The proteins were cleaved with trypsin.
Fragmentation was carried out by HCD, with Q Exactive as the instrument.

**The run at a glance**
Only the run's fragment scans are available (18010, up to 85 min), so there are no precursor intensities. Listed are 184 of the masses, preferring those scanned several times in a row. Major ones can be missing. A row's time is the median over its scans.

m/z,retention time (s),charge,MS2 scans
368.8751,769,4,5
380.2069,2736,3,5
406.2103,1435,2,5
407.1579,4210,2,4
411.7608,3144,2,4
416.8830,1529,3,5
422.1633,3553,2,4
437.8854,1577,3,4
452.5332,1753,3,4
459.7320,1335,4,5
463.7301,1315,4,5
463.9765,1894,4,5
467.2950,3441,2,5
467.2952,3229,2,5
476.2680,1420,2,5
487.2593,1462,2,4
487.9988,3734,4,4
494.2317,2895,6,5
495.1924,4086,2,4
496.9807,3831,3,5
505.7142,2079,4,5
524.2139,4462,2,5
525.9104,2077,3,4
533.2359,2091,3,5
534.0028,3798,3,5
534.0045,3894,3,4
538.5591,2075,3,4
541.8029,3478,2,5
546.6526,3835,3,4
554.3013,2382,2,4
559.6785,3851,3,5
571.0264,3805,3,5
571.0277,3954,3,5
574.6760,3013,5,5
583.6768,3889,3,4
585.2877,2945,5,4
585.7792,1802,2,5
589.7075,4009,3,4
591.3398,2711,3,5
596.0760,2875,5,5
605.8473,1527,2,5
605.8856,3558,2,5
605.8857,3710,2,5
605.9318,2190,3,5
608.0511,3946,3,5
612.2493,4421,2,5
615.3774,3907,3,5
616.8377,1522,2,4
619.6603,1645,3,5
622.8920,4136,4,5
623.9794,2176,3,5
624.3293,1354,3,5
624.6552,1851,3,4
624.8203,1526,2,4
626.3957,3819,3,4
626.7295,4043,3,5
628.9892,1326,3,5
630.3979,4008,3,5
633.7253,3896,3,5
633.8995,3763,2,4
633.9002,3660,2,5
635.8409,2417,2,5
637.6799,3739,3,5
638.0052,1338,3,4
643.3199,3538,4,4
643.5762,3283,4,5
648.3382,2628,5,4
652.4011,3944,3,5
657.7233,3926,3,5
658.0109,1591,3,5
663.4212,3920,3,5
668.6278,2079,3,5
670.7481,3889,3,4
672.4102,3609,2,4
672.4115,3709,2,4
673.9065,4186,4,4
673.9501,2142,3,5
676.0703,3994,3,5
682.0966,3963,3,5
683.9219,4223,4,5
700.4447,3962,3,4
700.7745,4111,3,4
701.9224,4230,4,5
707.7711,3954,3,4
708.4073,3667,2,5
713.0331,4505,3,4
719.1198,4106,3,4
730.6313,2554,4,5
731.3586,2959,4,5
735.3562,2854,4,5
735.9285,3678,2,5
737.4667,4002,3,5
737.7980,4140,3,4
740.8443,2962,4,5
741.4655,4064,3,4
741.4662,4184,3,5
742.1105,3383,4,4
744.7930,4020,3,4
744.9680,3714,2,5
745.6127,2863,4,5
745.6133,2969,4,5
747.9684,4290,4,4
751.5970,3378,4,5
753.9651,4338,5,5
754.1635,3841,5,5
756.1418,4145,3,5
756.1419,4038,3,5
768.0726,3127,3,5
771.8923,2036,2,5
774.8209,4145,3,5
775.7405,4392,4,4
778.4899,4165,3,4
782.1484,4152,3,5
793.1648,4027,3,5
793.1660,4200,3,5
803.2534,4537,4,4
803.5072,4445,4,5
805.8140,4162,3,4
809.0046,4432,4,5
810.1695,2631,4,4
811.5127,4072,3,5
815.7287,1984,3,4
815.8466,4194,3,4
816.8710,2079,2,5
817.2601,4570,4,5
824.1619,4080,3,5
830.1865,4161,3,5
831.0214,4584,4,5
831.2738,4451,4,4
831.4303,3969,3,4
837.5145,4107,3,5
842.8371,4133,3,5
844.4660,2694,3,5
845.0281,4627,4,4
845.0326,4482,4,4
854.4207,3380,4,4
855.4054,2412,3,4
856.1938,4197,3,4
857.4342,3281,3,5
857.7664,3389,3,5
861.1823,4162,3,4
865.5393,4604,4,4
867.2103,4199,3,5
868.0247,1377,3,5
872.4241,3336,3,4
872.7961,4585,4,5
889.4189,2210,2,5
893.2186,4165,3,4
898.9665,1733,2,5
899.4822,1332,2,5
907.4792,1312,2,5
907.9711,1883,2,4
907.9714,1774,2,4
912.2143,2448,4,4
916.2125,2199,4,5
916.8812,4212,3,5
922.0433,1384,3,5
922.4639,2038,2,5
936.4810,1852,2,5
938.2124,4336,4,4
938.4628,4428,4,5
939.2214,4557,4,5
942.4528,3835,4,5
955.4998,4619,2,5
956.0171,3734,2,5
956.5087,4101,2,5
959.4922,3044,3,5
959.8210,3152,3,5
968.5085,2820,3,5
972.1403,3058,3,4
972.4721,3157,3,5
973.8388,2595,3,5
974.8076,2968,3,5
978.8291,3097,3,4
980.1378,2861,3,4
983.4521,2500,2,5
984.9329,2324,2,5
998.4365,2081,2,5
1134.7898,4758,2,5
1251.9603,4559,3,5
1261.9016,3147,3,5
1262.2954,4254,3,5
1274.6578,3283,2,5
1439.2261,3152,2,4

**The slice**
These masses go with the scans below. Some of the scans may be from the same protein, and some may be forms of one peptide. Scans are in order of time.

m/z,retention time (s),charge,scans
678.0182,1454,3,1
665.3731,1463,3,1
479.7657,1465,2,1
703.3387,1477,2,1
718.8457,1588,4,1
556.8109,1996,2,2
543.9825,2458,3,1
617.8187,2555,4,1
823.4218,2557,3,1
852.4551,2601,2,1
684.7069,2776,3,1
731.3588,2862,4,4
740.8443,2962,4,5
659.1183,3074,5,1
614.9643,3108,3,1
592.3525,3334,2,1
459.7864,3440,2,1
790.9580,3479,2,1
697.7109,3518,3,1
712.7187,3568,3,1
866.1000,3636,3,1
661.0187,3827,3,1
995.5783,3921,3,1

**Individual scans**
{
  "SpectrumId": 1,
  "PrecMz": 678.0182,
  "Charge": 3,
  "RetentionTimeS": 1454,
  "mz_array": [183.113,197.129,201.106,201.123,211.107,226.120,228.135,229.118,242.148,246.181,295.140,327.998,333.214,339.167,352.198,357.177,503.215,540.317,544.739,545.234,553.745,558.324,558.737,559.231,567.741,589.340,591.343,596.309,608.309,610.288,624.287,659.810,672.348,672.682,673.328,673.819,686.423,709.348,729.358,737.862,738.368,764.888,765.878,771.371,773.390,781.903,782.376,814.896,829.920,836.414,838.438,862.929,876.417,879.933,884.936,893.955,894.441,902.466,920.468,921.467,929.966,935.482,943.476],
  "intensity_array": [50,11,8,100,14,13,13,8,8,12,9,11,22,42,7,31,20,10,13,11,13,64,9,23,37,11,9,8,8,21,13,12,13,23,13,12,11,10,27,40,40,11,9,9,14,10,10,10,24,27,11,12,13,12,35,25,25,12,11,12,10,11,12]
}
Proposed peptides: {"EVQLQQSGPELVKPGASVK with a calcium ion in place of two protons (+37.947 Da) (unlocalised)": 0.90}
Fragment annotation:
| m/z | ion |
|---|---|
| 201.123 | a2 |
| 558.324 | y6 |
| 339.167 | b3-H2O |
| 738.368 | b13++ isotope |
| 737.862 | b13++ |
| 884.936 | b17-H2O++ |
| 357.177 | b3 |
| 729.358 | b13-NH3++ |
| 893.955 | y17-NH3++ |
| 829.920 | y16-NH3++ |
| 672.682 | prec-NH3+++ isotope |
| 333.214 | y3 |
| 211.107 | b2-H2O |
| 773.390 | y15-NH3++ |
| 226.120 | int(PGA) |
| 672.348 | prec-NH3+++ |
| 228.135 | int(VQ) |
| 943.476 | b18++ |
| 246.181 | y2 |
| 902.466 | y17++ |
| 686.423 | y7 |
| 838.438 | y16++ |
| 540.317 | y6-H2O |
| 781.903 | y15++ |
| 709.348 | b6-NH3 |
| 814.896 | b15++ |
| 242.148 | int(QL) |
| 229.118 | b2 |

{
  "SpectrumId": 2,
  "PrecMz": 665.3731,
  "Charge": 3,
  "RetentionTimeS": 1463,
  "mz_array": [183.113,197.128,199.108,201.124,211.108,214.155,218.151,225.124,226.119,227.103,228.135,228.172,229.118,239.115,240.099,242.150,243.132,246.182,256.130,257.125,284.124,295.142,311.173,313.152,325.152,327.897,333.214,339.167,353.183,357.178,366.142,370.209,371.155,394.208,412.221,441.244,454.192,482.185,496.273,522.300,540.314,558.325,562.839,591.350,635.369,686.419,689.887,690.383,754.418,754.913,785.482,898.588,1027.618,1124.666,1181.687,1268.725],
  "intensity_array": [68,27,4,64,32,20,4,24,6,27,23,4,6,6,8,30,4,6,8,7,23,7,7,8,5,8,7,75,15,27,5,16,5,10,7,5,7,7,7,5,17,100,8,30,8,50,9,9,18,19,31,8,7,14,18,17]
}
Compared with scan 1, the neutral mass is about 37.94 Da lighter. Shared peaks include that scan's b2, b3, y2, y3, y6 and y7.
Proposed peptides: {"EVQLQQSGPELVKPGASVK": 0.99}
Fragment annotation:
| m/z | ion |
|---|---|
| 558.325 | y6 |
| 339.167 | b3-H2O |
| 201.124 | a2 |
| 686.419 | y7 |
| 211.108 | b2-H2O |
| 785.482 | y8 |
| 591.350 | y12++ |
| 242.150 | int(QL) |
| 227.103 | int(PE) |
| 357.178 | b3 |
| 225.124 | int(EL-H2O) |
| 284.124 | int(GPE) |
| 228.135 | int(VQ) |
| 214.155 | int(QL-CO) |
| 754.913 | y15-NH3++ isotope |
| 754.418 | y15-NH3++ |
| 1181.687 | y12 |
| 540.314 | y6-H2O |
| 1268.725 | y13 |
| 370.209 | int(QLQ) |
| 1124.666 | y11 |
| 690.383 | y14-NH3++ |
| 689.887 | y14-H2O++ |
| 562.839 | y11++ |
| 313.152 | int(PGAS) |
| 333.214 | y3 |
| 257.125 | int(QQ) |
| 412.221 | int(PGASV) |
| 1027.618 | y10 |
| 226.119 | int(PGA) |
| 246.182 | y2 |
| 229.118 | b2 |
| 371.155 | int(SGPE) |
| 243.132 | int(EL) |
| 199.108 | int(PE-CO) |
| 228.172 | y2-H2O |

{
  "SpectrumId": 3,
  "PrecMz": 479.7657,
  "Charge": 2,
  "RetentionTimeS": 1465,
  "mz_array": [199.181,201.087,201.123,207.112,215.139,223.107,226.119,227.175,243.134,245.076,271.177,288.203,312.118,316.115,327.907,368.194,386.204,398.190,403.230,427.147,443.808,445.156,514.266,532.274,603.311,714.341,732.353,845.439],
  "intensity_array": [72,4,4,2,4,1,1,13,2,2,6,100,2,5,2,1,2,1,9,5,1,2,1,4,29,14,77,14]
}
Proposed peptides: {"LLEGEEIR": 0.99}
Fragment annotation:
| m/z | ion |
|---|---|
| 288.203 | y2 |
| 732.353 | y6 |
| 199.181 | a2 |
| 603.311 | y5 |
| 714.341 | y6-H2O |
| 845.439 | y7 |
| 227.175 | b2 |
| 271.177 | y2-NH3 |
| 316.115 | int(EGE) |
| 215.139 | int(LE-CO) |
| 445.156 | int(EGEE) |
| 243.134 | int(LE) |

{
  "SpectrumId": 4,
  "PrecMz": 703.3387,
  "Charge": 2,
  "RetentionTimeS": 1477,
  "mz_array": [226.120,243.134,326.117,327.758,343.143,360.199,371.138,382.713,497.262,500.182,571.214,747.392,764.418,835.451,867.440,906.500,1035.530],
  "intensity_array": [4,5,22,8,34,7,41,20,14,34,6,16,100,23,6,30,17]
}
Proposed peptides: {"C[Carbamidomethyl]N[Ammonia-loss]IEAAPGIHGQR": 0.75}
Fragment annotation:
| m/z | ion |
|---|---|
| 764.418 | y7 |
| 371.138 | b3 |
| 343.143 | a3 |
| 500.182 | b4 |
| 906.500 | y9 |
| 835.451 | y8 |
| 382.713 | y7++ |
| 1035.530 | y10 |
| 747.392 | y7-NH3 |
| 497.262 | y4 |
| 360.199 | y3 |
| 571.214 | b5 |
| 243.134 | int(IE) |
| 226.120 | int(APG) |

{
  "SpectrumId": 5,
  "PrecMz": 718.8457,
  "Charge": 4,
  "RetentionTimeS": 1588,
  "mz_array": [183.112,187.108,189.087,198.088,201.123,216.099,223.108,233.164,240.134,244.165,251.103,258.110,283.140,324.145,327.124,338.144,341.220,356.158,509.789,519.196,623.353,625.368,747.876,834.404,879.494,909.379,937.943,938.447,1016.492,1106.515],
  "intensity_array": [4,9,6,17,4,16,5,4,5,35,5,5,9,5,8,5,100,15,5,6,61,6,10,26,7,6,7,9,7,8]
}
Proposed peptides: {"ASQSVSTSSYSYMHWYQQKPGQPPK": 0.90}
Fragment annotation:
| m/z | ion |
|---|---|
| 341.220 | y3 |
| 623.353 | y6 |
| 244.165 | y2 |
| 198.088 | int(SQ-H2O) |
| 216.099 | int(SQ) |
| 356.158 | b4-H2O |
| 283.140 | int(PGQ) |
| 938.447 | y15++ isotope |
| 187.108 | int(SV) |
| 1106.515 | y18++ |
| 937.943 | y15++ |
| 879.494 | y8 |
| 189.087 | int(ST) |
| 223.108 | int(SY-CO) |
| 324.145 | int(HW) |
| 251.103 | int(SY) |

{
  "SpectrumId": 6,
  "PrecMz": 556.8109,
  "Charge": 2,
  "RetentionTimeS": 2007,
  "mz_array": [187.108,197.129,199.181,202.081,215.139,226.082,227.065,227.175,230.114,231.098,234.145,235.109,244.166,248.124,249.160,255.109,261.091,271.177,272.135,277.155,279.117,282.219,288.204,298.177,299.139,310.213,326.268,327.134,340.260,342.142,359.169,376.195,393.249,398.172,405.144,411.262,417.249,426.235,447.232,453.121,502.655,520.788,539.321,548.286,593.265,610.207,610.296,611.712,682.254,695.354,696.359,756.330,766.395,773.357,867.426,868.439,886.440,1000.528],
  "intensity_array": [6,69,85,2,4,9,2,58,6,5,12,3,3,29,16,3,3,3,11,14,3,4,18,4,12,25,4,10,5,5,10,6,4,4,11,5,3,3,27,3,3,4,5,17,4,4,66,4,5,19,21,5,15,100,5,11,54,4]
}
Proposed peptides: {"LLIYYASNR": 0.99}
Fragment annotation:
| m/z | ion |
|---|---|
| 773.357 | y6 |
| 199.181 | a2 |
| 610.296 | y5 |
| 227.175 | b2 |
| 886.440 | y7 |
| 447.232 | y4 |
| 249.160 | int(IY-CO) |
| 277.155 | int(IY) |
| 299.139 | int(YY-CO) |
| 272.135 | y2-NH3 |
| 868.439 | y7-H2O |
| 359.169 | y3-NH3 |
| 327.134 | int(YY) |
| 376.195 | y3 |
| 340.260 | b3 |
| 756.330 | y6-NH3 |
| 398.172 | int(YYA) |
| 593.265 | y5-NH3 |
| 235.109 | int(YA) |
| 202.081 | int(SN) |

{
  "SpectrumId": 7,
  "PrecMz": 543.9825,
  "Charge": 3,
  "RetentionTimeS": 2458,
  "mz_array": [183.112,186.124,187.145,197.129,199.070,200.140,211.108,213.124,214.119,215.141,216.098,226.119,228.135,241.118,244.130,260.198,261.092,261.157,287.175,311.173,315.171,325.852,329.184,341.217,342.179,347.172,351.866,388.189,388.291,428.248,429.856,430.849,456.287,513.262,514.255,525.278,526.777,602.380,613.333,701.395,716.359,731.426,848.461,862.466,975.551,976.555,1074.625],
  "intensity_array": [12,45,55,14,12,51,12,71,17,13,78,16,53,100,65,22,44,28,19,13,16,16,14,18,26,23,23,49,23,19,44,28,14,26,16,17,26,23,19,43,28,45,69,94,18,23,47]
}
Proposed peptides: {"ITNVQVIMEVDKLK": 0.99}
Fragment annotation:
| m/z | ion |
|---|---|
| 862.466 | y7 |
| 187.145 | a2 |
| 1074.625 | y9 |
| 731.426 | y6 |
| 342.179 | int(NVQ) |
| 388.291 | y3 |
| 602.380 | y5 |
| 260.198 | y2 |
| 428.248 | b4 |
| 975.551 | y8 |
| 341.217 | int(QVI) |
| 329.184 | b3 |
| 197.129 | b2-H2O |
| 311.173 | b3-H2O |
| 215.141 | b2 |

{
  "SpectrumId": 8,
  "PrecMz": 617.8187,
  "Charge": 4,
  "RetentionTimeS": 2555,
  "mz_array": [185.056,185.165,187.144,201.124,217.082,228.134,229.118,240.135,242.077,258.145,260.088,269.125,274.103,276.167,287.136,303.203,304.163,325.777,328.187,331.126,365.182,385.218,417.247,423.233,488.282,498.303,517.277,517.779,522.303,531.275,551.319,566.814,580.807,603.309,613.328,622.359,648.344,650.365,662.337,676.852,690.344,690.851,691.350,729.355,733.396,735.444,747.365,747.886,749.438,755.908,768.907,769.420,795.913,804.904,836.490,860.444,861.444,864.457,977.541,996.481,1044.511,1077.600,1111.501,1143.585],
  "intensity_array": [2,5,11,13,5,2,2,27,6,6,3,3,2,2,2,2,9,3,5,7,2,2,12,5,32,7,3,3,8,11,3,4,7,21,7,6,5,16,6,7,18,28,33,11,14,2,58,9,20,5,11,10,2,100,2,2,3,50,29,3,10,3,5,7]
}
Proposed peptides: {"LLRDDRYEVYGLDIGSDAIER": 0.99}
Fragment annotation:
| m/z | ion |
|---|---|
| 804.904 | b13++ |
| 747.365 | y7 |
| 691.350 | b11++ isotope |
| 488.282 | y4 |
| 690.851 | b11++ |
| 240.135 | int(IGS-H2O) |
| 603.309 | y5 |
| 690.344 | y6 |
| 201.124 | int(EV-CO) |
| 417.247 | y3 |
| 729.355 | y7-H2O |
| 531.275 | b8++ |
| 1044.511 | b8-NH3 |
| 769.420 | b6 |
| 304.163 | y2 |
| 331.126 | int(GSDA) |
| 498.303 | b4 |
| 1143.585 | b9-NH3 |
| 580.807 | b9++ |
| 613.328 | b5 |
| 662.337 | b10++ |
| 258.145 | int(IGS) |
| 242.077 | int(GSD-H2O) |
| 260.088 | int(GSD) |
| 861.444 | b14++ |
| 860.444 | y8 |
| 274.103 | int(SDA) |
| 287.136 | y2-NH3 |
| 229.118 | int(EV) |
| 795.913 | b13-H2O++ |
| 385.218 | b6++ |
| 365.182 | y7-H2O++ |

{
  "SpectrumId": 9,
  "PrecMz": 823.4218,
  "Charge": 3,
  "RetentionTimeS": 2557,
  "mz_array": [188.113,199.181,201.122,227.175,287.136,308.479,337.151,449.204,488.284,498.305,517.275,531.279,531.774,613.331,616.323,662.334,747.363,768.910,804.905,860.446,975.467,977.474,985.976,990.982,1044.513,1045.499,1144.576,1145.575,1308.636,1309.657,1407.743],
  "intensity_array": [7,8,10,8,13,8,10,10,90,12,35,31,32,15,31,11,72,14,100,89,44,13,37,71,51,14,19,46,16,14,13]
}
Same neutral mass as scan 8, in a different charge state and at about the same time. Recurring here: scan 8's b4, b5, b8++, b10++, b13++, y4, y7 and y8.
Proposed peptides: {"LLRDDRYEVYGLDIGSDAIER": 0.99}
Fragment annotation:
| m/z | ion |
|---|---|
| 804.905 | b13++ |
| 488.284 | y4 |
| 860.446 | y8 |
| 747.363 | y7 |
| 990.982 | b17++ |
| 1044.513 | b8-NH3 |
| 1145.575 | y11 |
| 975.467 | y9 |
| 985.976 | y17++ |
| 531.279 | b8++ |
| 1308.636 | y12 |
| 613.331 | b5 |
| 287.136 | y2-NH3 |
| 977.474 | y17-NH3++ |
| 498.305 | b4 |
| 662.334 | b10++ |
| 449.204 | int(EVYG) |
| 199.181 | a2 |
| 227.175 | b2 |

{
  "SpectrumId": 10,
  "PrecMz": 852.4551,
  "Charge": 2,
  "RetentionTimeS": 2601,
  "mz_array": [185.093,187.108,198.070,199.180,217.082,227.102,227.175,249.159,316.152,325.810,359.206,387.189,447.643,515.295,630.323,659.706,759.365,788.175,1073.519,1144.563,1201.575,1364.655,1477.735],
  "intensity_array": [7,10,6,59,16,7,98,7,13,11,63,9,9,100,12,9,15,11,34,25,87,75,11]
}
Proposed peptides: {"LLIYGASNLEDGVPSR": 0.99}
Fragment annotation:
| m/z | ion |
|---|---|
| 515.295 | y5 |
| 227.175 | b2 |
| 1201.575 | y12 |
| 1364.655 | y13 |
| 359.206 | y3 |
| 199.180 | a2 |
| 1073.519 | y10 |
| 1144.563 | y11 |
| 759.365 | y7 |
| 630.323 | y6 |
| 1477.735 | y14 |
| 185.093 | int(PS) |

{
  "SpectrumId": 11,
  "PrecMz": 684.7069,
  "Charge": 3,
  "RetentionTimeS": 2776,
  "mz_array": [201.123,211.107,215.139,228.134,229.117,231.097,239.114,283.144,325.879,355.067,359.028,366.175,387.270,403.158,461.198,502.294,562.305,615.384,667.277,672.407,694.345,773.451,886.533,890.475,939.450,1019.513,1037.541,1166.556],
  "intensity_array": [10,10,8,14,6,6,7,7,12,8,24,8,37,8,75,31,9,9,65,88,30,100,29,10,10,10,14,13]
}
Proposed peptides: {"VQVEHTITEEITGIDIVR": 0.99}
Fragment annotation:
| m/z | ion |
|---|---|
| 773.451 | y7 |
| 672.407 | y6 |
| 387.270 | y3 |
| 502.294 | y4 |
| 694.345 | b6 |
| 886.533 | y8 |
| 228.134 | b2 |
| 1037.541 | b9 |
| 1166.556 | b10 |
| 201.123 | int(VE-CO) |
| 1019.513 | b9-H2O |
| 890.475 | b8-H2O |
| 211.107 | b2-NH3 |
| 615.384 | y5 |
| 215.139 | int(TI) |
| 366.175 | int(VEH) |
| 239.114 | int(HT) |
| 231.097 | int(TE) |
| 229.117 | int(VE) |

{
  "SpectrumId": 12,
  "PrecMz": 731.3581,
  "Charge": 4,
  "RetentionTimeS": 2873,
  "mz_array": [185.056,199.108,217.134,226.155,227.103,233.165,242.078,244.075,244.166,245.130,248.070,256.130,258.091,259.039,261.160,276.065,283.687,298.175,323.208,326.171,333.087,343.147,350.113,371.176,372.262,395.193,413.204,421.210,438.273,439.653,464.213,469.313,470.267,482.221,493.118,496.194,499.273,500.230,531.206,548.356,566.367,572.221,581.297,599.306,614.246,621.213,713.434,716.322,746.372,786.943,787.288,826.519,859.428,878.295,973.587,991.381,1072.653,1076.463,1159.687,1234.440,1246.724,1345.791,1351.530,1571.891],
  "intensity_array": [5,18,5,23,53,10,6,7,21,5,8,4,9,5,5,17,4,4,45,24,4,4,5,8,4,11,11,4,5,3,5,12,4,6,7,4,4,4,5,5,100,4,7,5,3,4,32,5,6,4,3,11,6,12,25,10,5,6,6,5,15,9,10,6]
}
Proposed peptides: {"DC[Carbamidomethyl]GC[Carbamidomethyl]KPC[Carbamidomethyl]IC[Carbamidomethyl]TVPEVSSVFIFPPKPK": 0.99}
Fragment annotation:
| m/z | ion |
|---|---|
| 566.367 | y5 |
| 227.103 | int(PE) |
| 323.208 | int(PPK) |
| 713.434 | y6 |
| 973.587 | y8 |
| 326.171 | int(VPE) |
| 226.155 | y2-H2O |
| 244.166 | y2 |
| 199.108 | int(PE-CO) |
| 276.065 | b2 |
| 1246.724 | y11 |
| 469.313 | y4 |
| 878.295 | b7 |
| 826.519 | y7 |
| 413.204 | int(PEVS) |
| 1351.530 | b11 |
| 991.381 | b8 |
| 233.165 | int(FI-CO) |
| 1345.791 | y12 |
| 258.091 | int(PC[Carbamidomethyl]) |
| 248.070 | a2 |
| 371.176 | int(PC[Carbamidomethyl]I) |
| 493.118 | b4 |
| 1571.891 | y14 |
| 1159.687 | y10 |
| 599.306 | int(PEVSSV) |
| 245.130 | int(FP) |
| 261.160 | int(FI) |
| 1072.653 | y9 |
| 217.134 | int(FP-CO) |
| 1234.440 | b10-H2O |
| 531.206 | int(PC[Carbamidomethyl]IC[Carbamidomethyl]) |
| 621.213 | b5 |
| 298.175 | int(TVP) |
| 372.262 | y3 |
| 499.273 | int(KPC[Carbamidomethyl]I) |
| 333.087 | b3 |
| 283.687 | y5++ |
| 496.194 | b8++ |
| 421.210 | int(SSVF) |
| 439.653 | b7++ |

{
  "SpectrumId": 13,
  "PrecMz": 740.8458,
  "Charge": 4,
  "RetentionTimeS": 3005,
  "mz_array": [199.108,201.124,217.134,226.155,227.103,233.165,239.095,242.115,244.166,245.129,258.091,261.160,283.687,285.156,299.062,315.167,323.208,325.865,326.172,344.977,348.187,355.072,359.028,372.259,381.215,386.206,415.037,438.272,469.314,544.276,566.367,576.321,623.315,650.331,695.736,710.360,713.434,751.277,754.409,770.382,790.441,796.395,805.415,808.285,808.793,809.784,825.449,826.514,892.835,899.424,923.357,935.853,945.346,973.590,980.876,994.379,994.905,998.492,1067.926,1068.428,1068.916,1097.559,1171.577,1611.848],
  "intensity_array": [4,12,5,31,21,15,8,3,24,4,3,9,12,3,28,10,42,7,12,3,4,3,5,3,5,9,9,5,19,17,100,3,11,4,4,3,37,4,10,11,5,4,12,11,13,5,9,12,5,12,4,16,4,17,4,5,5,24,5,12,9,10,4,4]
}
Proposed peptides: {"DC[Carbamidomethyl]GC[Carbamidomethyl]KPC[Carbamidomethyl]IC[Carbamidomethyl]TVPEVSSVFIFPPKPK and a calcium ion in place of two protons (+37.947 Da), position not fixed by the fragments": 0.40}
Fragment annotation:
| m/z | ion |
|---|---|
| 566.367 | y5 |
| 323.208 | int(PPK) |
| 713.434 | y6 |
| 226.155 | y2-H2O |
| 244.166 | y2 |
| 469.314 | y4 |
| 973.590 | y8 |
| 935.853 | b16-H2O++ |
| 808.793 | b13++ isotope |
| 283.687 | y5++ |
| 826.514 | y7 |
| 805.415 | y14++ |
| 808.285 | b13++ |
| 892.835 | b15-NH3++ |
| 994.379 | b17++ |
| 1067.926 | b18++ |
| 372.259 | y3 |

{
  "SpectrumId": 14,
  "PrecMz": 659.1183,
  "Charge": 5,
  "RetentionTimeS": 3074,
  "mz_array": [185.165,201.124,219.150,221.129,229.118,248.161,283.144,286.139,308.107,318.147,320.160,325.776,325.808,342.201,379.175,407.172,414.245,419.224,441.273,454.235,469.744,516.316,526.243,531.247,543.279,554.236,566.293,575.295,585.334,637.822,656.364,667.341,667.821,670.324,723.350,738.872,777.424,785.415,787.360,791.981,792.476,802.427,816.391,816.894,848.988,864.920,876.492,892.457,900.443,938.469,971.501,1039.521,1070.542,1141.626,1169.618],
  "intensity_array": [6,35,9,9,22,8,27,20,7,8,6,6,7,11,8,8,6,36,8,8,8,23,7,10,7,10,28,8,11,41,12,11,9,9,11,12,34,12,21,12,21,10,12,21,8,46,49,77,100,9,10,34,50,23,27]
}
Proposed peptides: {"ISRMEAEDLGIYFC[Carbamidomethyl]SQTTHVPWTFGGGTK via the M+3 peak": 0.60}
Fragment annotation:
| m/z | ion |
|---|---|
| 419.224 | y5 |
| 201.124 | b2 |
| 566.293 | y6 |
| 667.341 | y7 |
| 248.161 | y2 |

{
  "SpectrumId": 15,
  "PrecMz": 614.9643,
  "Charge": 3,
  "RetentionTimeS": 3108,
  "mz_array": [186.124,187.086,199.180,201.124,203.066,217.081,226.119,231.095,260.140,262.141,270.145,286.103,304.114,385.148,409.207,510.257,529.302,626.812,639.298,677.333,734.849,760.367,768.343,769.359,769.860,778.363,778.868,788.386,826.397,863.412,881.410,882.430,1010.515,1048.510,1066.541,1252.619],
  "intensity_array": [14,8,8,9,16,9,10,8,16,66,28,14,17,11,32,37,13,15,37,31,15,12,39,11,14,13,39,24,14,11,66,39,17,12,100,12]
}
Proposed peptides: {"SSISDTWGKLEETFDK": 0.99}
Fragment annotation:
| m/z | ion |
|---|---|
| 1066.541 | y9 |
| 881.410 | y7 |
| 262.141 | y2 |
| 768.343 | y6 |
| 639.298 | y5 |
| 510.257 | y4 |
| 409.207 | y3 |
| 677.333 | y11++ |
| 270.145 | b3-H2O |
| 304.114 | int(SDT) |
| 203.066 | int(SD) |
| 626.812 | y10++ |
| 734.849 | y12++ |
| 826.397 | y14-NH3++ |
| 286.103 | int(SDT-H2O) |
| 186.124 | int(GK) |
| 769.860 | y13-NH3++ |
| 778.363 | y13++ |
| 1252.619 | y10 |
| 863.412 | y7-H2O |
| 769.359 | y13-H2O++ |
| 217.081 | int(DT) |
| 201.124 | int(SI) |
| 231.095 | int(ET) |

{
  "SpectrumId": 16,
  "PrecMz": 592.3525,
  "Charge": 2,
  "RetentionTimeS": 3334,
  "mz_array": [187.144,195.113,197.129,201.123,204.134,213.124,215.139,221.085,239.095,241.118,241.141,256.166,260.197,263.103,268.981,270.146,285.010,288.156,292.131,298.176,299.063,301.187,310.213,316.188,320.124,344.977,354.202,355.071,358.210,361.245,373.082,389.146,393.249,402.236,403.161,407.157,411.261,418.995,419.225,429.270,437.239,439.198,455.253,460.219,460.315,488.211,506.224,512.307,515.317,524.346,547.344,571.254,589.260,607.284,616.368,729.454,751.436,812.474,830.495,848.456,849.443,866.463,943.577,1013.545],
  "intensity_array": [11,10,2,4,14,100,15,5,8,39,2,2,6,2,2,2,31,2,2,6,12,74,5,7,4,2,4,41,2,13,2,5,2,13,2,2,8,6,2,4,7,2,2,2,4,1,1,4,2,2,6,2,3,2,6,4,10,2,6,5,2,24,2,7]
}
Proposed peptides: no confident match

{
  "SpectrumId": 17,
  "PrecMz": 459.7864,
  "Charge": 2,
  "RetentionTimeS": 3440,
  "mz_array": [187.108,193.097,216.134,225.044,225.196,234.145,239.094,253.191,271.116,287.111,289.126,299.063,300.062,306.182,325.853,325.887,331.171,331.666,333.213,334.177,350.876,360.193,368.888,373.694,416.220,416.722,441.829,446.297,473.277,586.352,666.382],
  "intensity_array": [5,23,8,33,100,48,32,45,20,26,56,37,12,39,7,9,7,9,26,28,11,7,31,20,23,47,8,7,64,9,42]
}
Proposed peptides: {"KSSGLIVSK": 0.99}
Fragment annotation:
| m/z | ion |
|---|---|
| 473.277 | b5 |
| 234.145 | y2 |
| 333.213 | y3 |
| 586.352 | b6 |
| 216.134 | b2 |
| 446.297 | y4 |

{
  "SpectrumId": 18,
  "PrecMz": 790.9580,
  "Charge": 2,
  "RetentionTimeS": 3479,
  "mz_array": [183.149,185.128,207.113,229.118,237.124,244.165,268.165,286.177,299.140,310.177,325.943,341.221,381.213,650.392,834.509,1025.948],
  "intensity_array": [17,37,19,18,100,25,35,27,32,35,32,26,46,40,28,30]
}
Proposed peptides: {"ALTYGGLAALGVIAYK": 0.90}
Fragment annotation:
| m/z | ion |
|---|---|
| 381.213 | y3 |
| 650.392 | y6 |
| 185.128 | b2 |
| 268.165 | b3-H2O |
| 310.177 | y2 |
| 834.509 | y8 |
| 286.177 | b3 |
| 341.221 | int(ALGV) |

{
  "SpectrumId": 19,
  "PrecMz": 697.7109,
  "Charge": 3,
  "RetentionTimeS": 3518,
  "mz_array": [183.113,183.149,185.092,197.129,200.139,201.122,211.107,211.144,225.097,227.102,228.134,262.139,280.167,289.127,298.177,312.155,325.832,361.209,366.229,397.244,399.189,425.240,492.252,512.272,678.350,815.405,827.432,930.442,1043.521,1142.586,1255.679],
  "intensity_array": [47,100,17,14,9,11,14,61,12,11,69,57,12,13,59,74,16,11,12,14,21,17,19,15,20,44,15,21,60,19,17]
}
Proposed peptides: {"INPLSPVDLVIDHSVMVDK": 0.99}
Fragment annotation:
| m/z | ion |
|---|---|
| 183.149 | int(PL-CO) |
| 312.155 | int(PVD) |
| 228.134 | b2 |
| 211.144 | int(PL) |
| 1043.521 | y9 |
| 298.177 | int(PLS) |
| 262.139 | y2 |
| 183.113 | int(LS-H2O) |
| 815.405 | y7 |
| 930.442 | y8 |
| 399.189 | int(SPVD) |
| 678.350 | y6 |
| 1142.586 | y10 |
| 492.252 | y4 |
| 425.240 | int(PVDL) |
| 1255.679 | y11 |
| 185.092 | int(SP) |
| 827.432 | y15++ |
| 211.107 | b2-NH3 |
| 397.244 | int(LSPV) |
| 197.129 | int(PV) |
| 225.097 | int(HS) |
| 280.167 | int(PLS-H2O) |
| 361.209 | y3 |
| 201.122 | int(LS) |
| 200.139 | a2 |

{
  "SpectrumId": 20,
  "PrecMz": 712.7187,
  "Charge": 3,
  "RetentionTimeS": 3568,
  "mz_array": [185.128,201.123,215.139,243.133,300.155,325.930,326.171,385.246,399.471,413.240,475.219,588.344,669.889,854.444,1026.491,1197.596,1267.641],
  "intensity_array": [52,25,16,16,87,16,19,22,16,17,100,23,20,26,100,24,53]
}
Proposed peptides: {"ALDIIETLAAVGDEHGVSVAR": 0.90}
Fragment annotation:
| m/z | ion |
|---|---|
| 1026.491 | y10 |
| 300.155 | b3 |
| 1267.641 | y13 |
| 185.128 | b2 |
| 854.444 | y8 |
| 588.344 | y6 |
| 385.246 | a4 |
| 413.240 | b4 |
| 243.133 | int(IE) |
| 215.139 | int(TL) |

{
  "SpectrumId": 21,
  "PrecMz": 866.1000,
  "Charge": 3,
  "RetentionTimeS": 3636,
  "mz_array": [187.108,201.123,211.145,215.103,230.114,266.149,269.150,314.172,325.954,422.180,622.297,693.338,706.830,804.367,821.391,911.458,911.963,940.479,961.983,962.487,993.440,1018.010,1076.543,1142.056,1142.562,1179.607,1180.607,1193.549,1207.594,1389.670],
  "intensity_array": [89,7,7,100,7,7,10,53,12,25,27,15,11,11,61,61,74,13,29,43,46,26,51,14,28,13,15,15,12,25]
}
Proposed peptides: unassigned

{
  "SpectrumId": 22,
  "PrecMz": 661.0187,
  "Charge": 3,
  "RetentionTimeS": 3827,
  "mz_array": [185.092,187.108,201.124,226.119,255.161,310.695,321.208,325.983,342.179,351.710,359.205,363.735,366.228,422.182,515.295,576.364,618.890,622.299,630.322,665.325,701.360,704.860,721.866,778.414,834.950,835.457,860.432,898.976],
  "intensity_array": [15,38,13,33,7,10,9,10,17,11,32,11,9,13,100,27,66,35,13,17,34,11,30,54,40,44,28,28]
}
Proposed peptides: no peptide assigned

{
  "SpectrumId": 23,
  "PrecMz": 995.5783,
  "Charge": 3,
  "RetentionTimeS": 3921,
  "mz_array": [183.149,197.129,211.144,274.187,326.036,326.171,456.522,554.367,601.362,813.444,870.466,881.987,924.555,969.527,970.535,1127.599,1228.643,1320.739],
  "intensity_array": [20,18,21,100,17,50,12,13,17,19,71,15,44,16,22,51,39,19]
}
Proposed peptides: {"KAQLIIEGAAPVELPILTGTVGPDVIDVR": 0.90}
Fragment annotation:
| m/z | ion |
|---|---|
| 274.187 | y2 |
| 870.466 | y8 |
| 1127.599 | y11 |
| 326.171 | int(PVE) |
| 924.555 | b9 |
| 1228.643 | y12 |
| 211.144 | int(LP) |
| 183.149 | int(LP-CO) |
| 1320.739 | b13 |
| 813.444 | y7 |
| 197.129 | int(PV) |
| 601.362 | y5 |
| 969.527 | y9 |
| 554.367 | b5 |

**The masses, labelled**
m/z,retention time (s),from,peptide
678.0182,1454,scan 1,EVQLQQSGPELVKPGASVK + a calcium ion in place of two protons (+37.947 Da) (site open)
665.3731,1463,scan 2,EVQLQQSGPELVKPGASVK
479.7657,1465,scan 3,LLEGEEIR
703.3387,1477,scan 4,C[Carbamidomethyl]N[Ammonia-loss]IEAAPGIHGQR (uncertain)
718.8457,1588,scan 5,ASQSVSTSSYSYMHWYQQKPGQPPK
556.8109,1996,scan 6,LLIYYASNR
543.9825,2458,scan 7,ITNVQVIMEVDKLK
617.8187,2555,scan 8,LLRDDRYEVYGLDIGSDAIER
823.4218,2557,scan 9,LLRDDRYEVYGLDIGSDAIER
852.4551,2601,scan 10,LLIYGASNLEDGVPSR
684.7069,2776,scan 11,VQVEHTITEEITGIDIVR
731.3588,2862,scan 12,DC[Carbamidomethyl]GC[Carbamidomethyl]KPC[Carbamidomethyl]IC[Carbamidomethyl]TVPEVSSVFIFPPKPK
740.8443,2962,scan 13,DC[Carbamidomethyl]GC[Carbamidomethyl]KPC[Carbamidomethyl]IC[Carbamidomethyl]TVPEVSSVFIFPPKPK with a calcium ion in place of two protons (+37.947 Da) (unlocalised) (only a guess)
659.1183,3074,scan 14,ISRMEAEDLGIYFC[Carbamidomethyl]SQTTHVPWTFGGGTK via the M+3 peak (uncertain)
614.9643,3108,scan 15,SSISDTWGKLEETFDK
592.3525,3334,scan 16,unassigned
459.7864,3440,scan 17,KSSGLIVSK
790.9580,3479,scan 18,ALTYGGLAALGVIAYK
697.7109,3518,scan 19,INPLSPVDLVIDHSVMVDK
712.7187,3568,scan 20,ALDIIETLAAVGDEHGVSVAR
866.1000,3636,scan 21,unassigned
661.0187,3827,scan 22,unassigned
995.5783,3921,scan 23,KAQLIIEGAAPVELPILTGTVGPDVIDVR